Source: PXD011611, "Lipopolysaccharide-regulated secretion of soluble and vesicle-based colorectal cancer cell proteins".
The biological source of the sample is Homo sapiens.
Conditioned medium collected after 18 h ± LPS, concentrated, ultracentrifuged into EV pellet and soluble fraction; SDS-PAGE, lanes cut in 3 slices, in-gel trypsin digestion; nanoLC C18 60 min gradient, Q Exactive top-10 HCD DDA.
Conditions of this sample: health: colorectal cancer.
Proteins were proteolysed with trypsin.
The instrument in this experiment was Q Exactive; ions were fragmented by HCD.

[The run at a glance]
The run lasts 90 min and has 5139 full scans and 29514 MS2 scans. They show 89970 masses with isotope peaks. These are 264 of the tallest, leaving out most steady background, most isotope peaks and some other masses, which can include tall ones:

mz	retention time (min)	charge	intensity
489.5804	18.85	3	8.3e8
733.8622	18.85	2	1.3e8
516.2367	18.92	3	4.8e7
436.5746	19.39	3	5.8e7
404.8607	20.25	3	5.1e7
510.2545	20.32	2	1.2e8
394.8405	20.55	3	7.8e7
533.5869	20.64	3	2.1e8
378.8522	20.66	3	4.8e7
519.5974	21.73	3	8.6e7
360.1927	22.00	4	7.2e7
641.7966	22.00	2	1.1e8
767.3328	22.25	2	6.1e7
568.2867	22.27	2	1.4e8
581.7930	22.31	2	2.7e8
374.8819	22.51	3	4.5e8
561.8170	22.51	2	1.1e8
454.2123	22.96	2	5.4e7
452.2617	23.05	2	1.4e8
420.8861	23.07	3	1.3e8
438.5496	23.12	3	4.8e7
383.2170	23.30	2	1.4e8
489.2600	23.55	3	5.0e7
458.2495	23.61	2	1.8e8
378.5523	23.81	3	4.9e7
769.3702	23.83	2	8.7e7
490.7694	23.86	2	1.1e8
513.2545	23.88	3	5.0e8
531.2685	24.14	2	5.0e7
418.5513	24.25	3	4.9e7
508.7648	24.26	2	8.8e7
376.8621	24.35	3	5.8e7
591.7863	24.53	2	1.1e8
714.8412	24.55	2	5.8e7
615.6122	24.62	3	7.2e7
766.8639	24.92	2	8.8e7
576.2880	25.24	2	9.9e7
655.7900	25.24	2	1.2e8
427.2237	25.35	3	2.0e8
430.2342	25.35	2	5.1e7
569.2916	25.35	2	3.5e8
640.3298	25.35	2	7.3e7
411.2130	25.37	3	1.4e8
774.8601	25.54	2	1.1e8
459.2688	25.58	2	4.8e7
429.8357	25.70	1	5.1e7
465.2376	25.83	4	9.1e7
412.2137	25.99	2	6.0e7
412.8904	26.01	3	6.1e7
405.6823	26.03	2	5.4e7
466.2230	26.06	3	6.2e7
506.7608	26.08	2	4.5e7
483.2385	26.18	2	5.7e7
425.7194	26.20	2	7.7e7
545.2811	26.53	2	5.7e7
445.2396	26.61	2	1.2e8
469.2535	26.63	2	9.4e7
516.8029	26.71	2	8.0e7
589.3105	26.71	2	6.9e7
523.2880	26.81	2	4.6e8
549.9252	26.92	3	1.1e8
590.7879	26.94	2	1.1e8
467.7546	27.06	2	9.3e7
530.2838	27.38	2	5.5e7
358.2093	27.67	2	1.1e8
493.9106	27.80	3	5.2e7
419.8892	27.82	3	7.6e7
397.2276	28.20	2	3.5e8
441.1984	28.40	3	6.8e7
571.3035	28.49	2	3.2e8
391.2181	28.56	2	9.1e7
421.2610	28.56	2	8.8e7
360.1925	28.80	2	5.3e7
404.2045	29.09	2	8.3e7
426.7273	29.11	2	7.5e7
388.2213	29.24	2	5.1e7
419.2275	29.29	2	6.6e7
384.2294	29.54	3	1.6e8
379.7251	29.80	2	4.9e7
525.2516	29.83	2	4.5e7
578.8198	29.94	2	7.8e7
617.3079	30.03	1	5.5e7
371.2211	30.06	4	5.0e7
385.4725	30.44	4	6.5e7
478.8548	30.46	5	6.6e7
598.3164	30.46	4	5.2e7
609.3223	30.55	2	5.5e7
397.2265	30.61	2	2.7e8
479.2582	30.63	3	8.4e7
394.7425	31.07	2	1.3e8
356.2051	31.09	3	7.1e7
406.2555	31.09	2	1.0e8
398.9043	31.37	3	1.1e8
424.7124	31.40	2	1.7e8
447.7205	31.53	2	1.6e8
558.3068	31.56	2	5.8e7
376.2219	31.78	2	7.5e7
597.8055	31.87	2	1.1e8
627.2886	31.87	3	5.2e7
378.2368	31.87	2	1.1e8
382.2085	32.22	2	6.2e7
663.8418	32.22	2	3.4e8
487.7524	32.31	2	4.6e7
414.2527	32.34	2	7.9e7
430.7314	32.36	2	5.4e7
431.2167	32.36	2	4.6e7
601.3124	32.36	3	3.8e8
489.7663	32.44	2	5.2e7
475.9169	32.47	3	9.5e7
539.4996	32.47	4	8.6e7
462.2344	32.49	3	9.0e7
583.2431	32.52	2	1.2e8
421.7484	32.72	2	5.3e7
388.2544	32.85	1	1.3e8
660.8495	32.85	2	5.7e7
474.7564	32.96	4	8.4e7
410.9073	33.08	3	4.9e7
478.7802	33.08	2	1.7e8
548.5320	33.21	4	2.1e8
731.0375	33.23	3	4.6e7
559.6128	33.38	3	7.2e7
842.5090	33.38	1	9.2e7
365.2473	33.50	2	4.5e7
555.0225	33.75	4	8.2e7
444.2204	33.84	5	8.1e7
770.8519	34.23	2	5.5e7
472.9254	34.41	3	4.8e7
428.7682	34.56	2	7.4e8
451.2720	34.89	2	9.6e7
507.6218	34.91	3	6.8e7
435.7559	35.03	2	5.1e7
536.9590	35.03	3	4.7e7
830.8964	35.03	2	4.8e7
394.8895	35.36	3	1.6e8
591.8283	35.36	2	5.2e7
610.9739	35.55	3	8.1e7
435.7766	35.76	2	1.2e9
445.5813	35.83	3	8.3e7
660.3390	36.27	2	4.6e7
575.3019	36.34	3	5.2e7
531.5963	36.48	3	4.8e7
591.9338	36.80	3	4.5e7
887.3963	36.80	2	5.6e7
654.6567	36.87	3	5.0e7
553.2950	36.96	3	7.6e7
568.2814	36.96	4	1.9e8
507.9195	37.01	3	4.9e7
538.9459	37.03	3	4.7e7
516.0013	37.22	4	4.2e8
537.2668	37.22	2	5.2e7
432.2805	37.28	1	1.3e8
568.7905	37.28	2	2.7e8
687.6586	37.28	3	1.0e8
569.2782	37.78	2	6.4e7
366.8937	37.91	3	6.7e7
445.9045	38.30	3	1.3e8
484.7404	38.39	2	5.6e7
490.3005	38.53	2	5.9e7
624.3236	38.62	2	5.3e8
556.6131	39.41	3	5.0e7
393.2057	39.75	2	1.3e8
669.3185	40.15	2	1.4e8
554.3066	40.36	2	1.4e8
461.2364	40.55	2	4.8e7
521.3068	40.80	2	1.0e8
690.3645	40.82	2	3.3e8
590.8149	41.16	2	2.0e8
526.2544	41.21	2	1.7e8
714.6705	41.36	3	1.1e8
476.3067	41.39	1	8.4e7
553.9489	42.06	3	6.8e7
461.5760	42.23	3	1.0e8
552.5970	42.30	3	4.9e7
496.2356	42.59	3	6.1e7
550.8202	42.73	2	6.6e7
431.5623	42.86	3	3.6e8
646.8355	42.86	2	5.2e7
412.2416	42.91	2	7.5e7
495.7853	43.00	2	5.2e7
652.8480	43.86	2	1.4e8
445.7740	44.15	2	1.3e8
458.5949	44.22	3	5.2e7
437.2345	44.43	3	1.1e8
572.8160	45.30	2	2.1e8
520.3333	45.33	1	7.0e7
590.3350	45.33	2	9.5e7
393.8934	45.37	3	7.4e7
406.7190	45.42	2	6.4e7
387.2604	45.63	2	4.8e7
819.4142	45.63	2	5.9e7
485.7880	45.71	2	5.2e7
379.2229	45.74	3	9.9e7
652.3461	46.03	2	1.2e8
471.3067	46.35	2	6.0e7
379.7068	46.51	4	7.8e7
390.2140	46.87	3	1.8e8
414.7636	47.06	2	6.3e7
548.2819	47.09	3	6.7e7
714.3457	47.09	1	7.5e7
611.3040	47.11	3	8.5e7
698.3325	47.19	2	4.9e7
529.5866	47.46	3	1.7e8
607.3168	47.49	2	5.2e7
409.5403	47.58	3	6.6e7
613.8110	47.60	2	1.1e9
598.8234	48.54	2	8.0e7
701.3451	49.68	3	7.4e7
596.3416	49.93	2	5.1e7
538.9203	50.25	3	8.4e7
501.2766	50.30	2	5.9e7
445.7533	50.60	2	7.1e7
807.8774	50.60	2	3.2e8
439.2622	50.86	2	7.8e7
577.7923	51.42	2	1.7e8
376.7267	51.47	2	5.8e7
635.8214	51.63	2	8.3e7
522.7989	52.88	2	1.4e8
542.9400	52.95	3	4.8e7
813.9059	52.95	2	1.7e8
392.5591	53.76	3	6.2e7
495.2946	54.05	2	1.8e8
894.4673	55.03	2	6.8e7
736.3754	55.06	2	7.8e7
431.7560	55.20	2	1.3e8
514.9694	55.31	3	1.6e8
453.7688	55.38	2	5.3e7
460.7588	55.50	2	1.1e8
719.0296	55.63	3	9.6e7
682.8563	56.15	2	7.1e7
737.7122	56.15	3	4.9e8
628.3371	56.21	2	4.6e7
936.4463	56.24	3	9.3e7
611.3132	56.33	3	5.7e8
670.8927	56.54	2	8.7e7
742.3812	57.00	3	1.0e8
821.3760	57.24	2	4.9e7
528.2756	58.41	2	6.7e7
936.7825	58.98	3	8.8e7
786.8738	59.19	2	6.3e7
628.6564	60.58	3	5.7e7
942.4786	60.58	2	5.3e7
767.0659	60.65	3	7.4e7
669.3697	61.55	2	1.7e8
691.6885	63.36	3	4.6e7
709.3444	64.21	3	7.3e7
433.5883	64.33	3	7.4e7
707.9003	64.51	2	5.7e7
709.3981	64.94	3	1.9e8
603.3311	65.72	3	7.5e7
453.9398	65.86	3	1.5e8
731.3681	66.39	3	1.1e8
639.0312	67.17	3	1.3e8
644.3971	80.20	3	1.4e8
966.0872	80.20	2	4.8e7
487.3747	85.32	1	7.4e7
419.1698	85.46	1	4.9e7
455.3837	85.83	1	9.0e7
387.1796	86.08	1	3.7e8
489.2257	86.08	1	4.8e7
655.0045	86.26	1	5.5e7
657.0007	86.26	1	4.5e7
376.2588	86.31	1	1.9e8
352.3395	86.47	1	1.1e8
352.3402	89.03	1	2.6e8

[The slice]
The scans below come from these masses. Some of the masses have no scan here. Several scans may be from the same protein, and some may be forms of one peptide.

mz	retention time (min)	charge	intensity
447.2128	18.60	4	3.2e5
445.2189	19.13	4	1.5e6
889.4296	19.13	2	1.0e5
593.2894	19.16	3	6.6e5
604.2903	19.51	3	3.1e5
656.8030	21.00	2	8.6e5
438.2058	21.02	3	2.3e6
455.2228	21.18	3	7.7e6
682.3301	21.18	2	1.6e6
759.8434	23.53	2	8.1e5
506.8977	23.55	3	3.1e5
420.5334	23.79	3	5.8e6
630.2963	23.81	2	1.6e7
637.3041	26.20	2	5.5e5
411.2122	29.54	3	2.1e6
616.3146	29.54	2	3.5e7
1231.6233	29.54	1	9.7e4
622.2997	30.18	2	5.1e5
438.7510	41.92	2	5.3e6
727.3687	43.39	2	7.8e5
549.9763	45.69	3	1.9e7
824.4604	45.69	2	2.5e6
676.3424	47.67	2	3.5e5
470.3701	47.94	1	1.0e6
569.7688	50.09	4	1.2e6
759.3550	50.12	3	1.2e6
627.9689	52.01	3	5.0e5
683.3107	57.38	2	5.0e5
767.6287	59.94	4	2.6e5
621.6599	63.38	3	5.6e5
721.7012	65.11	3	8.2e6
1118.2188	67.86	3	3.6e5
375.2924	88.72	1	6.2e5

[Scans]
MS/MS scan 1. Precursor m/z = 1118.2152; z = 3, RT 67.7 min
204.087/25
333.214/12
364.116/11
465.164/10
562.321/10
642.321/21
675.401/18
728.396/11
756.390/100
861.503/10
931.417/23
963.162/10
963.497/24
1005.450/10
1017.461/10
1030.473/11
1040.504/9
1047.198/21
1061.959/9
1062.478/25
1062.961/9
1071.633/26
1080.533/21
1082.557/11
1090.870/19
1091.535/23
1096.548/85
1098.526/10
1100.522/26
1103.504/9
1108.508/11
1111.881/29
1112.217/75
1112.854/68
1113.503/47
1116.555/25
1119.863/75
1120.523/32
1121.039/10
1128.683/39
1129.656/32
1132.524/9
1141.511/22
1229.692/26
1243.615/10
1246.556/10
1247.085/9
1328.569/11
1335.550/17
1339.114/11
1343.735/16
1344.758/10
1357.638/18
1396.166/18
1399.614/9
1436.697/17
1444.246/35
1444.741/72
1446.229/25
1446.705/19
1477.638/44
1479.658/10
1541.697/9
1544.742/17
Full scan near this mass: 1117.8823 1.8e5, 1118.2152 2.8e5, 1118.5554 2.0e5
Interpreted peaks:
y(3)	333.214
y(5)	562.321
y(6)	675.401
y(8)	861.503
y(10)	1071.633
y(11)	1128.683
y(12)	1229.692
y(13)	1344.758
y(19)++	1082.557
y(25)++	1444.741
b(3)	364.116
b(4)	465.164
b(15)++	931.417
b(17)++	1062.478
b(19)++	1141.511
b(21)++	1246.556
b(24)++	1396.166
b(25)++	1446.705
prec-H2O+++	1112.217
Shortlist: {"SEM(+15.99)TPEELQKREEEEFN(+0.98)TGPLSVLTQSVK": "65%", "SEM(+15.99)TPEELQKREEEEFNTGPLSVLTQSVK selected as M+1": "15%", "none of these": "20%"}
Either deamidation, or the instrument picked a heavier isotope.
Source protein: Small nuclear ribonucleoprotein Sm D2 (SNRPD2, P62316)

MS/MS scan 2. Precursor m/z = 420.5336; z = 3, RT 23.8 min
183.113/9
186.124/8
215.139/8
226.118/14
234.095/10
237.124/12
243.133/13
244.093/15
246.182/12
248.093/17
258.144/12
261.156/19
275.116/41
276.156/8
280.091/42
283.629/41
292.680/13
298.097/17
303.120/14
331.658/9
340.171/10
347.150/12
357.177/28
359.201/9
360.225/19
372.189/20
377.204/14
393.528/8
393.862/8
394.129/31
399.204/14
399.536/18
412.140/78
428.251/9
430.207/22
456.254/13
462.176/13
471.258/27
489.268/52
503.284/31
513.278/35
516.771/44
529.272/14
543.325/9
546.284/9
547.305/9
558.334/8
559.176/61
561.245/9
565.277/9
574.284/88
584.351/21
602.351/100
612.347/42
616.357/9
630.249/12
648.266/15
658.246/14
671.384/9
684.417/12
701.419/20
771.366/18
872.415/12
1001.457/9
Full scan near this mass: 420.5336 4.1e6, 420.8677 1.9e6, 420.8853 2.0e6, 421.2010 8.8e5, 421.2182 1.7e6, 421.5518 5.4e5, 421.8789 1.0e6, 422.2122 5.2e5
Interpreted peaks:
y(2)	246.182
y(3)	360.225
y(4)	489.268
y(5)	602.351
y(6)	701.419
b(2)	298.097
b(3)	412.140
b(4)	559.176
b(4)++	280.091
b(5)	658.246
y(4)-H2O	471.258
b(3)-H2O	394.129
a(5)	630.249
prec-CH4SO+++	399.204
internal-LEN	357.177
prec-CH4SO+++ 13C	399.536
Shortlist: {"HC(+57.02)NM(+15.99)VLENVK": "99%"}
Source protein: Small nuclear ribonucleoprotein Sm D2 (SNRPD2, P62316)

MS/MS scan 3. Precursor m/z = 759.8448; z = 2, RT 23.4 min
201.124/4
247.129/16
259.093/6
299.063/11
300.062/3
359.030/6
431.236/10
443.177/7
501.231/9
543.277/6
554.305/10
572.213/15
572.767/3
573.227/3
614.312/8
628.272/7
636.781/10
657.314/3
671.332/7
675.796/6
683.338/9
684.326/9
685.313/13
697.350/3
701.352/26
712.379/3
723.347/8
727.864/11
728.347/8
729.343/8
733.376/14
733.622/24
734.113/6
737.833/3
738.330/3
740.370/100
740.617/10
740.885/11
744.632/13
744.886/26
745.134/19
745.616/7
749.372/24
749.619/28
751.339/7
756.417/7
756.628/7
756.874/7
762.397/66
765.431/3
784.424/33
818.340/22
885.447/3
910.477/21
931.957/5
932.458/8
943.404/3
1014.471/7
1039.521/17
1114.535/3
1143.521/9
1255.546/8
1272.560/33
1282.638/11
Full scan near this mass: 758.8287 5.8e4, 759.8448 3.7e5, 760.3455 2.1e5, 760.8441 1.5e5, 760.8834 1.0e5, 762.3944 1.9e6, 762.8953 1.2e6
Interpreted peaks:
y(2)	247.129
y(7)	818.340
b(2)	201.124
b(6)	701.352
b(8)	885.447
b(9)	1014.471
b(10)	1143.521
b(11)	1272.560
b(11)++	636.781
b(6)-H2O	683.338
b(6)-NH3	684.326
b(11)-NH3	1255.546
b(11)-NH3++	628.272
prec-NH3++	751.339
internal-EEPS	443.177
internal-KNEE	501.231
Shortlist: {"VTKNEEPSEEEID": "99%"}
Source protein: Nucleolar RNA helicase 2 (DDX21, Q9NR30)

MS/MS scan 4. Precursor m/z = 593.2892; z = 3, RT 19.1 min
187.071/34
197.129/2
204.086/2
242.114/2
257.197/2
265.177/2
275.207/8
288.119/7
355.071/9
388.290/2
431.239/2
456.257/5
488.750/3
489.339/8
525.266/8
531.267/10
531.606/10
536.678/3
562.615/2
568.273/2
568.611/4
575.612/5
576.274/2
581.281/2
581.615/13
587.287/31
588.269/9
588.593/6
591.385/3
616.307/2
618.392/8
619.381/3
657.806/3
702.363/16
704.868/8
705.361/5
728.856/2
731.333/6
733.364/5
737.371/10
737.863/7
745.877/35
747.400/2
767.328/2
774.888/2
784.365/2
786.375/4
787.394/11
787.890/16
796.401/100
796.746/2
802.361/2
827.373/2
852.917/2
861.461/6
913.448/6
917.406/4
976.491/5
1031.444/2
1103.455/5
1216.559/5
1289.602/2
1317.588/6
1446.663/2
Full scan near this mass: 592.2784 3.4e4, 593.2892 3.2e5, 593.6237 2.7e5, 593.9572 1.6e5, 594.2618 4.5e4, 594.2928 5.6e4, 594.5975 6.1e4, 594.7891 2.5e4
Interpreted peaks:
y(2)	275.207
y(3)	388.290
y(4)	489.339
y(5)	618.392
y(7)	861.461
y(7)++	431.239
y(8)	976.491
y(8)++	488.750
y(12)++	702.363
y(13)++	745.877
y(14)++	796.401
y(14)+++	531.267
b(2)	187.071
b(3)	288.119
b(6)	588.269
b(8)	802.361
b(9)	917.406
b(10)	1031.444
y(2)-H2O	257.197
y(13)-NH3++	737.371
y(14)-H2O++	787.394
y(14)-NH3++	787.890
b(8)-H2O	784.365
prec-H2O+++	587.287
y(14)+++ 13C	531.606
Shortlist: {"GETSGRVDDNEETIKK": "99%"}
Source protein: Adenylate kinase isoenzyme 1 (AK1, P00568)

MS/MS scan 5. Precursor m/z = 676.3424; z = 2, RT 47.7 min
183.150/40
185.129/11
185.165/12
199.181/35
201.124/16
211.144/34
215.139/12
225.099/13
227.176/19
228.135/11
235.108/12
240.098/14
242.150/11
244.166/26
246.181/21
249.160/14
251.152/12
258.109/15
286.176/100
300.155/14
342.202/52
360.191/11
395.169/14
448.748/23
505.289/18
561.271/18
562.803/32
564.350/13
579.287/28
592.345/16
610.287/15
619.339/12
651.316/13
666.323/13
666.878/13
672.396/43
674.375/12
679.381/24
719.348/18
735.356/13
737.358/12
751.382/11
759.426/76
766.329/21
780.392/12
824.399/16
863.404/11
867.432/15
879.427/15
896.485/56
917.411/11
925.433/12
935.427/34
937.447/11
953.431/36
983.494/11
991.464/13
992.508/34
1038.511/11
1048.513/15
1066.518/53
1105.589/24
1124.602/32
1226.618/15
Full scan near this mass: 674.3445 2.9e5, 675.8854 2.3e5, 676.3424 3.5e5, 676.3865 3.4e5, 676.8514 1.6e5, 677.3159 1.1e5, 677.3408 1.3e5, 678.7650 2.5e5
Interpreted peaks:
y(3)	286.176
b(3)	395.169
b(5)	579.287
b(6)	666.323
b(7)	737.358
b(8)	824.399
b(9)	953.431
b(10)	1066.518
b(5)-H2O	561.271
b(7)-H2O	719.348
b(9)-H2O	935.427
b(10)-H2O	1048.513
a(9)	925.433
Shortlist: {"EHQLASASELPLG": "99%"}
Source protein: Protein ZNRD2 (ZNRD2, O60232)

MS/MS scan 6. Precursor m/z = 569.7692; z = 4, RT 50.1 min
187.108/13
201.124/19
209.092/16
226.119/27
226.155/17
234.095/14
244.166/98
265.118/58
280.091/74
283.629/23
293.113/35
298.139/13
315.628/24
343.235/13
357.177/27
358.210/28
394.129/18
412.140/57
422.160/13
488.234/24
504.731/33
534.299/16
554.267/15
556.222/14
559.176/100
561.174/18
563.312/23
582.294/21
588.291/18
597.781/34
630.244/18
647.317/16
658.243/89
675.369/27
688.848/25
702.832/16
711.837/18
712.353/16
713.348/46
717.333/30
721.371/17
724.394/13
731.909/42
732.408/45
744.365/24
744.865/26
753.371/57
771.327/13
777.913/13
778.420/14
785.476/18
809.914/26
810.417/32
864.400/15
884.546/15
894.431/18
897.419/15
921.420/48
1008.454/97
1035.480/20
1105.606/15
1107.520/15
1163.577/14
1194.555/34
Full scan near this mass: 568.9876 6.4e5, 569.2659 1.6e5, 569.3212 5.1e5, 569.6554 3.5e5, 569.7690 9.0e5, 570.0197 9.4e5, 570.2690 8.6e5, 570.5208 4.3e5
Compared with scan 2, the neutral mass is about 1016.47 Da heavier. The peaks in common include scan 2's b(3), b(4), b(4)++ and b(5).
Interpreted peaks:
y(2)	244.166
y(3)	343.235
y(8)	1035.480
y(9)	1163.577
y(9)++	582.294
y(11)++	688.848
y(12)++	753.371
y(13)++	809.914
b(3)	412.140
b(4)	559.176
b(4)++	280.091
b(5)	658.243
b(6)	771.327
y(2)-H2O	226.155
y(12)-CH4SO++	721.371
y(12)-H2O++	744.365
y(13)-CH4SO++	777.913
b(3)-H2O	394.129
internal-LEN	357.177
y(12)-H2O++ 13C	744.865
y(13)-CH4SO++ 13C	778.420
y(13)++ 13C	810.417
Shortlist: {"HC(+57.02)NM(+15.99)VLENVKEM(+15.99)WTEVPK": "99%"}
Source protein: Small nuclear ribonucleoprotein Sm D2 (SNRPD2, P62316)

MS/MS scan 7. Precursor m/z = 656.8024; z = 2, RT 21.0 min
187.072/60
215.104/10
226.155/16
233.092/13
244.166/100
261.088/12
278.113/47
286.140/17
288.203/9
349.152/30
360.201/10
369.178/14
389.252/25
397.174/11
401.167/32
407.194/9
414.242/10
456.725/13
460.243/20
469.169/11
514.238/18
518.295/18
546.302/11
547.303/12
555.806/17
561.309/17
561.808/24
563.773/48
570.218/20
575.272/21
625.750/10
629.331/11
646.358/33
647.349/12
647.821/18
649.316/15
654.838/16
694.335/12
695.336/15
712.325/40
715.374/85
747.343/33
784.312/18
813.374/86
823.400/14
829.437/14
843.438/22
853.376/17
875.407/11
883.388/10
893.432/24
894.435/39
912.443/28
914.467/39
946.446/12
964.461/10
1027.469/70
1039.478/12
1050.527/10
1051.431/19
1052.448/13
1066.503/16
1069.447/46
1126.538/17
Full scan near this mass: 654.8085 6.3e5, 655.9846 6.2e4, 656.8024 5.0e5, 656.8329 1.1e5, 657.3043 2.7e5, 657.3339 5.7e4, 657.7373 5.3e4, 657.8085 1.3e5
Interpreted peaks:
y(2)	244.166
y(4)	460.243
y(5)	575.272
y(6)	712.325
y(7)	813.374
y(7)++	407.194
y(8)	912.443
y(8)++	456.725
y(9)	1027.469
y(9)++	514.238
y(10)	1126.538
y(10)++	563.773
b(2)	187.072
b(3)	286.140
b(4)	401.167
b(8)	853.376
b(10)	1069.447
y(2)-H2O	226.155
y(8)-H2O	894.435
b(10)-H2O	1051.431
internal-VD	215.104
internal-HDSE	469.169
Shortlist: {"GEVDVTHDSEPK": "99%"}
Source protein: Nucleotide triphosphate diphosphatase NUDT15 (NUDT15, Q9NV35)

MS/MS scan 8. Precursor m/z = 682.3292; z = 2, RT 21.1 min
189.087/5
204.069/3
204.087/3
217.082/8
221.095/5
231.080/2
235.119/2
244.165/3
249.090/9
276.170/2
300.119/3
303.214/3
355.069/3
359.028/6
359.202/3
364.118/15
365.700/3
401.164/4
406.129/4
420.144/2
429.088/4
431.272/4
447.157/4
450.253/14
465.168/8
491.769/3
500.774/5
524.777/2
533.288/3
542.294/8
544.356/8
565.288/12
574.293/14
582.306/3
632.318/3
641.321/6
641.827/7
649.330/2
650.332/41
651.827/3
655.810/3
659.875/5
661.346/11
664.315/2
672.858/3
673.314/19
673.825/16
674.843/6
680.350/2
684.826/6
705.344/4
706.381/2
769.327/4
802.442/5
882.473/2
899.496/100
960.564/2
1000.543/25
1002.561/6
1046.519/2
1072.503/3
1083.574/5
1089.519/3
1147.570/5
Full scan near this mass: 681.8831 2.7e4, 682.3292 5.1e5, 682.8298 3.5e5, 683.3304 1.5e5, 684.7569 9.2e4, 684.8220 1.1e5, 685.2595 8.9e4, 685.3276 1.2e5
Interpreted peaks:
y(2)	303.214
y(3)	431.272
y(4)	544.356
y(6)	802.442
y(7)	899.496
y(7)++	450.253
y(8)	1000.543
y(8)++	500.774
y(9)	1147.570
y(9)++	574.293
b(2)	217.082
b(3)	364.118
b(4)	465.168
y(7)-NH3	882.473
y(8)-H2O++	491.769
y(9)-CH4SO	1083.574
y(9)-CH4SO++	542.294
y(9)-H2O++	565.288
b(3)-CH4SO	300.119
b(4)-CH4SO	401.164
b(4)-H2O	447.157
a(2)	189.087
prec-CH4SO++	650.332
internal-M(+15.99)T-CO	221.095
internal-M(+15.99)T-H2O	231.080
internal-M(+15.99)T	249.090
Shortlist: {"SEM(+15.99)TPEELQKR": "99%"}
Source protein: Small nuclear ribonucleoprotein Sm D2 (SNRPD2, P62316)

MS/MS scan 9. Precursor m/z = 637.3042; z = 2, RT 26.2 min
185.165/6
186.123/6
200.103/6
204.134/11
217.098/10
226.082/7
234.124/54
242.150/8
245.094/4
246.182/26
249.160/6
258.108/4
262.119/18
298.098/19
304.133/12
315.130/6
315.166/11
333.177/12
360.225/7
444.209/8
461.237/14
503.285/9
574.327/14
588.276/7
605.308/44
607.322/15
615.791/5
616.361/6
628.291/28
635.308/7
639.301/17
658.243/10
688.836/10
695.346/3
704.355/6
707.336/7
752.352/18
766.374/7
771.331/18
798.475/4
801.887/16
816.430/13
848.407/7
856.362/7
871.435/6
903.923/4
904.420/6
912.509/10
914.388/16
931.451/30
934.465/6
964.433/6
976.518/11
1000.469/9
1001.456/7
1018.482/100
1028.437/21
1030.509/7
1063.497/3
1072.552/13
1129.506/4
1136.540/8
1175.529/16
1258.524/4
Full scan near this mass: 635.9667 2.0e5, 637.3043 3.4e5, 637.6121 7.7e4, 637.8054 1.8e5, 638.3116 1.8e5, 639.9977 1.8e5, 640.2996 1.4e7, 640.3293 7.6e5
Against scan 2, the neutral mass is about 14.01 Da heavier. Recurring here: scan 2's b(2), b(5), y(2) and y(3). Moved by the same mass: scan 2's y(4) to 503.285, y(5) to 616.361.
Interpreted peaks:
y(2)	246.182
y(3)	360.225
y(4)	503.285
y(5)	616.361
y(8)	976.518
y(9)	1136.540
b(2)	298.098
b(5)	658.243
b(6)	771.331
b(7)	914.388
b(8)	1028.437
y(7)-CH4SO	798.475
y(9)-CH4SO	1072.552
b(6)-CH4SO	707.336
b(8)-CH4SO	964.433
b(9)-CH4SO	1063.497
prec-CH4SO++	605.308
Shortlist: {"HC(+57.02)NM(+15.99)VLE(+14.02)NVK": "90%"}
Source protein: Small nuclear ribonucleoprotein Sm D2 (SNRPD2, P62316)

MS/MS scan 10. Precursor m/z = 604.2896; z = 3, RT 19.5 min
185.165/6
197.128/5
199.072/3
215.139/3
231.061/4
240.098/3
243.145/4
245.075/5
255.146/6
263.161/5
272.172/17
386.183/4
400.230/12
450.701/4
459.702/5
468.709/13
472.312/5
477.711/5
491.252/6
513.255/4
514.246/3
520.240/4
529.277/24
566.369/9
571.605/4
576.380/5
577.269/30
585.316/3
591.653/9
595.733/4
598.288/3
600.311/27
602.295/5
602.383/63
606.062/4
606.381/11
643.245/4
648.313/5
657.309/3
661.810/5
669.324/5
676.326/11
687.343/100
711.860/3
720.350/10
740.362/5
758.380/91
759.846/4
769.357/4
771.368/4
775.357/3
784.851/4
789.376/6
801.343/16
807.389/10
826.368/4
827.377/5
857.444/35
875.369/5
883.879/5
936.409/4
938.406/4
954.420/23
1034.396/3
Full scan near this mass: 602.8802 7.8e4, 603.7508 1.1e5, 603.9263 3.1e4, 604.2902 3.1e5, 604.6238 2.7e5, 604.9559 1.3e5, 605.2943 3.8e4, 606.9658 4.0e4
Interpreted peaks:
y(2)	272.172
y(3)	400.230
y(4)	529.277
y(5)	600.311
y(6)	687.343
y(7)	758.380
y(8)	857.444
b(2)	243.145
b(7)	720.350
b(8)	807.389
b(9)	954.420
b(9)++	477.711
y(2)-NH3	255.146
y(6)-H2O	669.324
y(7)-H2O	740.362
b(8)-H2O	789.376
b(9)-H2O	936.409
b(9)-H2O++	468.709
prec-H2O+++	598.288
Shortlist: {"NKTSTTSSM(+15.99)VASAEQPR": "99%"}
Source protein: Protein phosphatase inhibitor 2 family member B (PPP1R2B, Q6NXS1) (or a close relative)

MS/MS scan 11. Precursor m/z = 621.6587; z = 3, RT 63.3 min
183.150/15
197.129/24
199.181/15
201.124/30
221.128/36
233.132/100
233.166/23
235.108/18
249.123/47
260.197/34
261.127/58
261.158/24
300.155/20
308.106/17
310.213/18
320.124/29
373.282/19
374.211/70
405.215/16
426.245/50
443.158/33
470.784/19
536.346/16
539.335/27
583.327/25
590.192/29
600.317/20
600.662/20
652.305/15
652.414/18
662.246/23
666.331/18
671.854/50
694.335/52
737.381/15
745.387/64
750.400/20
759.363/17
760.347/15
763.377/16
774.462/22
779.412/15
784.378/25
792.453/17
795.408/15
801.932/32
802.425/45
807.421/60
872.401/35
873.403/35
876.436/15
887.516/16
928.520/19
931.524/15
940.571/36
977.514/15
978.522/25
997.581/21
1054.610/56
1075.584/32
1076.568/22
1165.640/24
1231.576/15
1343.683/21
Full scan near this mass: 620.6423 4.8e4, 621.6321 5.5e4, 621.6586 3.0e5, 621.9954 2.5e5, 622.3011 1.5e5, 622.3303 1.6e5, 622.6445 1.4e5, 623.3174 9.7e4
Interpreted peaks:
y(2)	260.197
y(3)	373.282
y(4)	536.346
y(8)	940.571
y(8)++	470.784
y(9)	997.581
y(10)	1054.610
y(12)++	671.854
y(13)++	745.387
y(14)++	801.932
b(2)	261.127
b(3)	374.211
y(11)-NH3	1165.640
y(11)-NH3++	583.327
b(2)-CH4SO	197.129
b(3)-CH4SO	310.213
a(2)	233.132
Shortlist: {"M(+15.99)LIFC(+57.02)QGGPGHLYLLK": "99%"}
Source protein: NMDA receptor synaptonuclear signaling and neuronal migration factor (NSMF, Q6X4W1)

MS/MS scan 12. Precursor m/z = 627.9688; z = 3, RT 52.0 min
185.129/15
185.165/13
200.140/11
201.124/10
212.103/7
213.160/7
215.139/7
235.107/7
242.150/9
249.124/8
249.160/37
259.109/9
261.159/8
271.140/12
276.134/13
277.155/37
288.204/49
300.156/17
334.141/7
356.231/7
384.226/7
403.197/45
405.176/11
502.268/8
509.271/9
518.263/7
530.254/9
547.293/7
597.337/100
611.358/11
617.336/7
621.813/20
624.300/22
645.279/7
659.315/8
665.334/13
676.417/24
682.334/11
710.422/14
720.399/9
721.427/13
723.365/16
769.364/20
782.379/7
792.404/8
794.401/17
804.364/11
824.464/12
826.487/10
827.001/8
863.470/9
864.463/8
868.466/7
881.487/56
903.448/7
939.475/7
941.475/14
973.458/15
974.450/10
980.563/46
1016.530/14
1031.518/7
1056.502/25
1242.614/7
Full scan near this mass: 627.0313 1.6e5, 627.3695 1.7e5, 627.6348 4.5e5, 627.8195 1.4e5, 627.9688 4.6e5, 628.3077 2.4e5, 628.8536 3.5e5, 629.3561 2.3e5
Interpreted peaks:
y(6)	721.427
y(7)	868.466
y(8)	1031.518
y(10)	1242.614
y(10)++	621.813
y(11)++	665.334
b(2)	276.134
b(3)	405.176
b(2)-NH3	259.109
Shortlist: {"FQEFSPNYM(+15.99)GLEFKK selected as M+1": "90%"}
Source protein: Ephrin-B1 (EFNB1, P98172)

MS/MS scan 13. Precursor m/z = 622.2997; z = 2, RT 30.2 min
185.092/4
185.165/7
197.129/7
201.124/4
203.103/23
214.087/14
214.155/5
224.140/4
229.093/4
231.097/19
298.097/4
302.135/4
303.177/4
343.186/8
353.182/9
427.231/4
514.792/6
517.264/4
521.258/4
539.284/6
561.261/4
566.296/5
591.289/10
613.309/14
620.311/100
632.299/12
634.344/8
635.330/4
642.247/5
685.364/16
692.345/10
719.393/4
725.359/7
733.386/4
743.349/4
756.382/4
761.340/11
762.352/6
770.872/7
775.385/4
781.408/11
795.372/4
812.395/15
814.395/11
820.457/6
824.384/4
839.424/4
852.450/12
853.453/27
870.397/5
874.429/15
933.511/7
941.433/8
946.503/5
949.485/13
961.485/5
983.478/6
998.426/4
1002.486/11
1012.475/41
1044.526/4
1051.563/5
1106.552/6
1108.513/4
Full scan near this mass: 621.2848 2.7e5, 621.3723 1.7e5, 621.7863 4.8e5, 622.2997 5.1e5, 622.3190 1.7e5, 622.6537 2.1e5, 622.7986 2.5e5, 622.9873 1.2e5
Against scan 9, this peptide measures about 30.01 Da lighter. Shared peaks include scan 9's b(2). Shifted by that mass: scan 9's b(8) to 998.426, y(8) to 946.503, y(9) to 1106.552.
Interpreted peaks:
y(8)	946.503
y(9)	1106.552
b(2)	298.097
b(5)	642.247
b(8)	998.426
Shortlist: {"HC(+57.02)NMVLENVK": "90%"}
Source protein: Small nuclear ribonucleoprotein Sm D2 (SNRPD2, P62316)
Likely interfering peptide: TEAESWYQTK [z=2] - b(2) 231.097, b(3) 302.135, y(4) 539.284, y(5) 725.359, y(6) 812.395, y(7) 941.433, y(8) 1012.475

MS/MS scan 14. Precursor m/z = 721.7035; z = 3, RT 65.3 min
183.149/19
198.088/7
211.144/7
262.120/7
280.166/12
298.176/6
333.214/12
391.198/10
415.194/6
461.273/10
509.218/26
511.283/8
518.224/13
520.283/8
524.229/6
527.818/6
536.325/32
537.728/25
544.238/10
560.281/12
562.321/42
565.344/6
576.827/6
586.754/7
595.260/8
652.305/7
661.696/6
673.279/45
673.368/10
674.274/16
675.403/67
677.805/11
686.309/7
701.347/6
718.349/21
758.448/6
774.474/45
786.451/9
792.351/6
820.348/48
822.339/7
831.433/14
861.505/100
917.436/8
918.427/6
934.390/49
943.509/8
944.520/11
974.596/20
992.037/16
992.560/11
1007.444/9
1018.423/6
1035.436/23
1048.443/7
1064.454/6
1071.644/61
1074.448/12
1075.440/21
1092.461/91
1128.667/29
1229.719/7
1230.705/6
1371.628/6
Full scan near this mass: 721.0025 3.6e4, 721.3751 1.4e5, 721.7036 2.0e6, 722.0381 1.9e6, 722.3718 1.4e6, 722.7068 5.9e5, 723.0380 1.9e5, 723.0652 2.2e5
Interpreted peaks:
y(3)	333.214
y(4)	461.273
y(5)	562.321
y(6)	675.403
y(7)	774.474
y(8)	861.505
y(9)	974.596
y(10)	1071.644
y(10)++	536.325
y(11)	1128.667
y(12)	1229.719
b(3)	415.194
b(4)	544.238
b(5)	673.279
b(6)	820.348
b(7)	934.390
b(8)	1035.436
b(8)++	518.224
b(9)	1092.461
b(10)++	595.260
y(10)-NH3++	527.818
b(8)-NH3	1018.423
b(8)-H2O++	509.218
b(9)-H2O	1074.448
b(9)-NH3	1075.440
b(9)-H2O++	537.728
b(12)-H2O	1371.628
b(12)-H2O++	686.309
a(6)	792.351
a(8)	1007.444
internal-PL-CO	183.149
internal-PL	211.144
internal-FN	262.120
internal-PLS-H2O	280.166
internal-PLS	298.176
Shortlist: {"REEEEFNTGPLSVLTQSVK": "99%"}
Source protein: Small nuclear ribonucleoprotein Sm D2 (SNRPD2, P62316)

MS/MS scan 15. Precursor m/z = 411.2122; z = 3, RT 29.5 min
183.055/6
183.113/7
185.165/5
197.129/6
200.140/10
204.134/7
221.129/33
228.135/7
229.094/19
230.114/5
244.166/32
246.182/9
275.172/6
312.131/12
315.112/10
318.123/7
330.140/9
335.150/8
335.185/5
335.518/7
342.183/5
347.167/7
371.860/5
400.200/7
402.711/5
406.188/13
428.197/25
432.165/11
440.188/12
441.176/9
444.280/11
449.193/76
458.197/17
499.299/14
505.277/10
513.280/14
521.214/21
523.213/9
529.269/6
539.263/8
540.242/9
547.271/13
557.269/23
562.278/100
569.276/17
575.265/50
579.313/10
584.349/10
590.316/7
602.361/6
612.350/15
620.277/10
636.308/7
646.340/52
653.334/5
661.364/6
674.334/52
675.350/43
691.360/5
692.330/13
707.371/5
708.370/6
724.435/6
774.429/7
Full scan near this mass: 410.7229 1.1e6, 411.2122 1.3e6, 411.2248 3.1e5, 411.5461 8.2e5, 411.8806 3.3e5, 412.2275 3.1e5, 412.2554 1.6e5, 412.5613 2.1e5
Interpreted peaks:
y(2)	335.150
y(3)	449.193
y(4)	562.278
y(6)	774.429
y(8)+++	335.185
b(2)	229.094
b(3)	330.140
b(4)	458.197
b(5)	557.269
y(2)-NH3	318.123
y(3)-NH3	432.165
b(3)-H2O	312.131
b(4)-H2O	440.188
b(4)-NH3	441.176
b(5)-H2O	539.263
b(5)-NH3	540.242
b(6)-NH3	653.334
a(5)	529.269
y(8)+++ 13C	335.518
Shortlist: {"NNTQVLINC(+57.02)R": "99%"}
Source protein: Small nuclear ribonucleoprotein Sm D2 (SNRPD2, P62316)

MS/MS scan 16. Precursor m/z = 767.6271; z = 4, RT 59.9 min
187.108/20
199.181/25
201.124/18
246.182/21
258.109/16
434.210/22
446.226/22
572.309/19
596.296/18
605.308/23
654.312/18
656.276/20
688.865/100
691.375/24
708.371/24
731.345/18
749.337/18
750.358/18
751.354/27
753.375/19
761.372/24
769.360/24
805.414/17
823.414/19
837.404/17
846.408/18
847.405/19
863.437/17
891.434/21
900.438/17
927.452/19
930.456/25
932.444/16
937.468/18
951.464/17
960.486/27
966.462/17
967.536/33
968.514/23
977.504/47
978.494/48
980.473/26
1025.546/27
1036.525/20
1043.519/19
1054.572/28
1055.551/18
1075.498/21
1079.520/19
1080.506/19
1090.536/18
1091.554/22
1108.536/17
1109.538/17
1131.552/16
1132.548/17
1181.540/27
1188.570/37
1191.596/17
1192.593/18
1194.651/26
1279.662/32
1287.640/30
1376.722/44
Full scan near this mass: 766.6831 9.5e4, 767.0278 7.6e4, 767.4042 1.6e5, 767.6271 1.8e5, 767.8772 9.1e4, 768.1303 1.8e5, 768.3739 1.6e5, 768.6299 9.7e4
Interpreted peaks:
y(2)	246.182
y(4)	572.309
y(11)	1279.662
y(12)	1376.722
y(12)++	688.865
b(2)	187.108
b(11)	1188.570
b(12)	1287.640
y(13)-H2O++	753.375
Shortlist: {"VSGDYGHPVYIVQEM(+15.99)PPQSPANIYYKV": "90%"}
Source protein: Ephrin-B1 (EFNB1, P98172) (or a close relative)

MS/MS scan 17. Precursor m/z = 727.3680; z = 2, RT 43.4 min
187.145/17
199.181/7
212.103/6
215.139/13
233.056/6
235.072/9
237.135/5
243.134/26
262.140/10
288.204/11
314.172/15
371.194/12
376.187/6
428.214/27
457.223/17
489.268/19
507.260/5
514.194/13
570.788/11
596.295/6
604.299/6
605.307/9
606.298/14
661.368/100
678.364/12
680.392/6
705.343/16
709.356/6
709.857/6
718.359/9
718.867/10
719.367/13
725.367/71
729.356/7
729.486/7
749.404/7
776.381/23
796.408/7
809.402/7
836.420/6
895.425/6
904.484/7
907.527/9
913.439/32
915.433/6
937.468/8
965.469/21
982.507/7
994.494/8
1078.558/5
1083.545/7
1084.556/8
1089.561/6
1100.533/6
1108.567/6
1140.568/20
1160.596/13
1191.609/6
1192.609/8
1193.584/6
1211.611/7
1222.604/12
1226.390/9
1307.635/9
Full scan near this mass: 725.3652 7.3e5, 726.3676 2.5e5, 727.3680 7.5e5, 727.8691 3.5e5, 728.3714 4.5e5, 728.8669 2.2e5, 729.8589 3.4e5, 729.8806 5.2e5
Interpreted peaks:
y(2)	262.140
y(3)	376.187
y(4)	489.268
y(7)	904.484
b(8)	965.469
b(9)	1078.558
b(10)	1192.609
b(11)	1307.635
prec-H2O++	718.359
prec-NH3++	718.867
prec-NH3++ 13C	719.367
Shortlist: {"ALNNHRQMLNDK": "90%"}
Source protein: Breast cancer type 2 susceptibility protein (BRCA2, P51587)

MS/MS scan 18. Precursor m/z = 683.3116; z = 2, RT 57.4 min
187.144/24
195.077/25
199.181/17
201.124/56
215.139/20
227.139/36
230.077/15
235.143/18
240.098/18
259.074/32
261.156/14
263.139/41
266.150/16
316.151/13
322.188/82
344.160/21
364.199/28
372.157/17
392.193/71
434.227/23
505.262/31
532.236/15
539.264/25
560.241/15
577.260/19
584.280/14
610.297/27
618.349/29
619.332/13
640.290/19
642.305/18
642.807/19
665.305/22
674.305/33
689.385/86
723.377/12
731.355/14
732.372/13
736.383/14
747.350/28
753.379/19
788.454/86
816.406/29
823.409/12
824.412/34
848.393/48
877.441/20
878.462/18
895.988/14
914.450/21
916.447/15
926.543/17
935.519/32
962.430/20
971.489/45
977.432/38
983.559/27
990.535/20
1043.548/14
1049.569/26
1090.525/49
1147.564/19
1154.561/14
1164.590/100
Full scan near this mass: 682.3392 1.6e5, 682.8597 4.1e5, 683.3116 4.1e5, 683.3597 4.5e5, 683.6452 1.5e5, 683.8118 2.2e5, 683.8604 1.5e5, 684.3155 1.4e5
Interpreted peaks:
y(2)	322.188
y(4)	584.280
y(5)	747.350
y(6)	848.393
y(7)	977.432
y(8)	1090.525
b(2)-NH3	259.074
b(3)-NH3	372.157
prec-H2O++	674.305
Shortlist: {"QM(+15.99)IETYFDFR": "99%"}
Source protein: NMDA receptor synaptonuclear signaling and neuronal migration factor (NSMF, Q6X4W1)
Likely interfering peptide: TVDNFVALATGEK [z=2] - b(2) 201.124, b(3) 316.151, y(4) 434.227, y(5) 505.262, b(5) 577.260, y(6) 618.349, y(7) 689.385, y(8) 788.454, y(9) 935.519, y(10) 1049.569, y(11) 1164.590

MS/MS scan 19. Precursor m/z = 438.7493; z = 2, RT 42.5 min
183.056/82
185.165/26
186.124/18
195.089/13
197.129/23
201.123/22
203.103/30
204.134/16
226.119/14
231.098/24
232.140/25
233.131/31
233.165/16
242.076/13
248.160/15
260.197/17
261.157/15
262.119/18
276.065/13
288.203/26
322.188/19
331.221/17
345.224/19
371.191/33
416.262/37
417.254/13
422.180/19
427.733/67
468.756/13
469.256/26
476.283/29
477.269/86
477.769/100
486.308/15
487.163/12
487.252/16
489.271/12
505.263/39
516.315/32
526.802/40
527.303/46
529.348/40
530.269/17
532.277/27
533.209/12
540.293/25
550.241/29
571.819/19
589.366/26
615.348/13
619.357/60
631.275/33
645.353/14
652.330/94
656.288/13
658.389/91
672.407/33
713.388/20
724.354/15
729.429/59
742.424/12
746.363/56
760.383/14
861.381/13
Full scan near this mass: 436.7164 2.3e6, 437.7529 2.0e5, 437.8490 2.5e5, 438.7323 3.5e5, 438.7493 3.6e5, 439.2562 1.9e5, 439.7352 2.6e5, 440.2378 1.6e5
Interpreted peaks:
y(2)	288.203
y(4)	516.315
y(6)	672.407
y(7)	729.429
b(3)	262.119
Shortlist: {"FGGVVELR": "80%", "none of these": "20%"}
Source protein: Ribose-5-phosphate isomerase (RPIA, P49247), if the peptide is right

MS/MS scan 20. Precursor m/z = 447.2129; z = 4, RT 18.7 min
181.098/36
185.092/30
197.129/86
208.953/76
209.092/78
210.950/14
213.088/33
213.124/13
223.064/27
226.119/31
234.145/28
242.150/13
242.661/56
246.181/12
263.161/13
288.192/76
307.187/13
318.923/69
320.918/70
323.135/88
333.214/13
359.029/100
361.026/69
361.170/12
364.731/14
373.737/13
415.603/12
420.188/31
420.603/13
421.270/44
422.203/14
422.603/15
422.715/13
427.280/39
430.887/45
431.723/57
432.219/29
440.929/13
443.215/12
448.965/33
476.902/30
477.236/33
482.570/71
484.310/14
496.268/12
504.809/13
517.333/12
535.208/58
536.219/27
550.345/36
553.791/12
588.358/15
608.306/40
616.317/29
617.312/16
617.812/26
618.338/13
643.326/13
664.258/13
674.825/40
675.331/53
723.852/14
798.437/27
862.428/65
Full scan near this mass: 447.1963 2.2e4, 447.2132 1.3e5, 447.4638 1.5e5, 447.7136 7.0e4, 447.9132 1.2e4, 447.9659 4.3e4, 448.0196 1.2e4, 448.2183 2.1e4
Interpreted peaks:
y(2)	246.181
y(7)	862.428
y(7)++	431.723
y(10)++	617.312
y(11)++	674.825
y(12)+++	482.570
b(2)	226.119
y(7)-CH4SO	798.437
y(7)-H2O++	422.715
y(10)-H2O++	608.306
b(2)-NH3	209.092
b(3)-H2O	323.135
b(4)-H2O	420.188
b(6)-H2O	664.258
y(11)++ 13C	675.331
Shortlist: {"QPDPDENKPM(+15.99)EDKVK": "99%"}
Source protein: Calpastatin (CAST, P20810)

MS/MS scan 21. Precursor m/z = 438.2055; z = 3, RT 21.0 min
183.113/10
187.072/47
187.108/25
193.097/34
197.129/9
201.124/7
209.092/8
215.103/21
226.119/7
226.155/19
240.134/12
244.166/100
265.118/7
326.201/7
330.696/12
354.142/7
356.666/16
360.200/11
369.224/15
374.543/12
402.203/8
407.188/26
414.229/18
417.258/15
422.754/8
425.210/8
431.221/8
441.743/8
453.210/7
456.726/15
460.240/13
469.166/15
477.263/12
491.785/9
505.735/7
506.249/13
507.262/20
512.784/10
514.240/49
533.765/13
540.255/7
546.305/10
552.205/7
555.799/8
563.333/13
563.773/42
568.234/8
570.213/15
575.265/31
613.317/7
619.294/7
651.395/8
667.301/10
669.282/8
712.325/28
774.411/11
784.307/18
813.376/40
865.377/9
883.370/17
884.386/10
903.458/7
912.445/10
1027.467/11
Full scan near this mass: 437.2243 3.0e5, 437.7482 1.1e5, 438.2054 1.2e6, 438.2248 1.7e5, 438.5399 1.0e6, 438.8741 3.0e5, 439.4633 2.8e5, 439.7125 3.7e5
The same neutral mass as scan 7, at another charge and at about the same time. Recurring here: scan 7's y(6), y(7), y(7)++, y(8), y(8)++, y(9), y(9)++ and y(10)++.
Interpreted peaks:
y(2)	244.166
y(3)++	187.108
y(4)	460.240
y(5)	575.265
y(6)	712.325
y(6)++	356.666
y(7)	813.376
y(7)++	407.188
y(8)	912.445
y(8)++	456.726
y(9)	1027.467
y(9)++	514.240
y(10)++	563.773
b(2)	187.072
y(2)-H2O	226.155
y(11)-H2O++	619.294
internal-VT-H2O	183.113
internal-VT	201.124
internal-VD	215.103
internal-THD	354.142
internal-DVTH	453.210
internal-HDSE	469.166
Shortlist: {"GEVDVTHDSEPK": "99%"}
Source protein: Nucleotide triphosphate diphosphatase NUDT15 (NUDT15, Q9NV35)

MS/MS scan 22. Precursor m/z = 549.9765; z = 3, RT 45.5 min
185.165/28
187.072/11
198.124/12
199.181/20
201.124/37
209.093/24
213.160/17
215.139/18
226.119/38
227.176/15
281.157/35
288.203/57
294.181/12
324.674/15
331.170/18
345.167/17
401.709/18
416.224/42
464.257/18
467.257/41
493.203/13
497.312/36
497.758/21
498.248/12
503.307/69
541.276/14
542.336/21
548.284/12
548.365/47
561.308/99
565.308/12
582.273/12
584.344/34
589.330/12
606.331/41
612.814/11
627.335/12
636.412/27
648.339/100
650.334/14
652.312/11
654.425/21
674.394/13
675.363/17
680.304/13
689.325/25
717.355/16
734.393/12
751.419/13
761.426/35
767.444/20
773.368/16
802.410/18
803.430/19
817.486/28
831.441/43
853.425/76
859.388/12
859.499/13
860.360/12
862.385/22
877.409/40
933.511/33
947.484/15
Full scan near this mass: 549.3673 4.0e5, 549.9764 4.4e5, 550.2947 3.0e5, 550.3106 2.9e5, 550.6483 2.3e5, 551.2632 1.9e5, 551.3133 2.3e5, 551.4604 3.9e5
Interpreted peaks:
y(6)	606.331
y(7)	734.393
y(8)	831.441
y(8)++	416.224
y(9)++	497.758
y(10)++	548.284
b(6)	654.425
b(7)	817.486
b(14)++	751.419
y(2)-NH3	201.124
y(6)-CH4SO	542.336
y(7)-NH3	717.355
y(8)-CH4SO	767.444
b(6)-H2O	636.412
Shortlist: {"KLTPITYPQGLAM(+15.99)AK": "90%"}
Source protein: Ras-related C3 botulinum toxin substrate 1 (RAC1, P63000)

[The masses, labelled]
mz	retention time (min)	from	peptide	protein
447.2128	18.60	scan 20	QPDPDENKPM(+15.99)EDKVK	CAST
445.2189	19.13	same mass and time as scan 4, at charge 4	GETSGRVDDNEETIKK	AK1
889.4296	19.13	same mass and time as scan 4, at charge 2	GETSGRVDDNEETIKK	AK1
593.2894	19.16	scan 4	GETSGRVDDNEETIKK	AK1
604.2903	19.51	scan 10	NKTSTTSSM(+15.99)VASAEQPR	PPP1R2B (or a close relative)
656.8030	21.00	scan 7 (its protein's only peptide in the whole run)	GEVDVTHDSEPK	NUDT15 (rests on one peptide)
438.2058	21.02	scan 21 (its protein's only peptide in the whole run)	GEVDVTHDSEPK	NUDT15 (rests on one peptide)
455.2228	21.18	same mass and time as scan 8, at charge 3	SEM(+15.99)TPEELQKR	SNRPD2
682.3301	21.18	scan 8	SEM(+15.99)TPEELQKR	SNRPD2
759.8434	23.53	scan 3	VTKNEEPSEEEID	DDX21
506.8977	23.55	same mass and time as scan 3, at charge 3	VTKNEEPSEEEID	DDX21
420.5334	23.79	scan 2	HC(+57.02)NM(+15.99)VLENVK	SNRPD2
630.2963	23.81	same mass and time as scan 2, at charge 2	HC(+57.02)NM(+15.99)VLENVK	SNRPD2
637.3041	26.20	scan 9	HC(+57.02)NM(+15.99)VLE(+14.02)NVK	SNRPD2
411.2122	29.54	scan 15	NNTQVLINC(+57.02)R	SNRPD2
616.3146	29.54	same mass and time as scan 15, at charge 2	NNTQVLINC(+57.02)R	SNRPD2
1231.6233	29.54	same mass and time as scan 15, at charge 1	NNTQVLINC(+57.02)R	SNRPD2
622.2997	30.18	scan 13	HC(+57.02)NMVLENVK	SNRPD2
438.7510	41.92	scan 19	FGGVVELR (uncertain)	RPIA, if the peptide is right
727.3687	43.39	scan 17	ALNNHRQMLNDK	BRCA2
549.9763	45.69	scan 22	KLTPITYPQGLAM(+15.99)AK	RAC1
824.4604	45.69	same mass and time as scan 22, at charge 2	KLTPITYPQGLAM(+15.99)AK	RAC1
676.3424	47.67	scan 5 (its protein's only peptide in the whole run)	EHQLASASELPLG	ZNRD2 (rests on one peptide)
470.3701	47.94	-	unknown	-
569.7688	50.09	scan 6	HC(+57.02)NM(+15.99)VLENVKEM(+15.99)WTEVPK	SNRPD2
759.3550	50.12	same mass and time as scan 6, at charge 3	HC(+57.02)NM(+15.99)VLENVKEM(+15.99)WTEVPK	SNRPD2
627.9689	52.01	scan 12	FQEFSPNYM(+15.99)GLEFKK selected as M+1	EFNB1
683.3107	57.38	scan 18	QM(+15.99)IETYFDFR	NSMF
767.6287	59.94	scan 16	VSGDYGHPVYIVQEM(+15.99)PPQSPANIYYKV	EFNB1 (or a close relative)
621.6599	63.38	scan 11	M(+15.99)LIFC(+57.02)QGGPGHLYLLK	NSMF
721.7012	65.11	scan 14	REEEEFNTGPLSVLTQSVK	SNRPD2
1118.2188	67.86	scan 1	SEM(+15.99)TPEELQKREEEEFN(+0.98)TGPLSVLTQSVK (uncertain)	SNRPD2
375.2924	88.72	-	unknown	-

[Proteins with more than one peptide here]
- Scans 1, 2, 6, 8, 9, 13, 14 and 15: 6 peptides of Small nuclear ribonucleoprotein Sm D2 (SNRPD2, P62316). These scans cover residues 9-47 and 62-79 of its 118 residues.
- Scans 11 and 18: 2 peptides of NMDA receptor synaptonuclear signaling and neuronal migration factor (NSMF, Q6X4W1). These scans cover residues 407-422 and 501-510 of its 530 residues.
- Scans 12 and 16: 2 peptides of Ephrin-B1 (EFNB1, P98172). These scans cover residues 114-128 and 320-346 of its 346 residues. 1 of the peptides could also come from a close relative.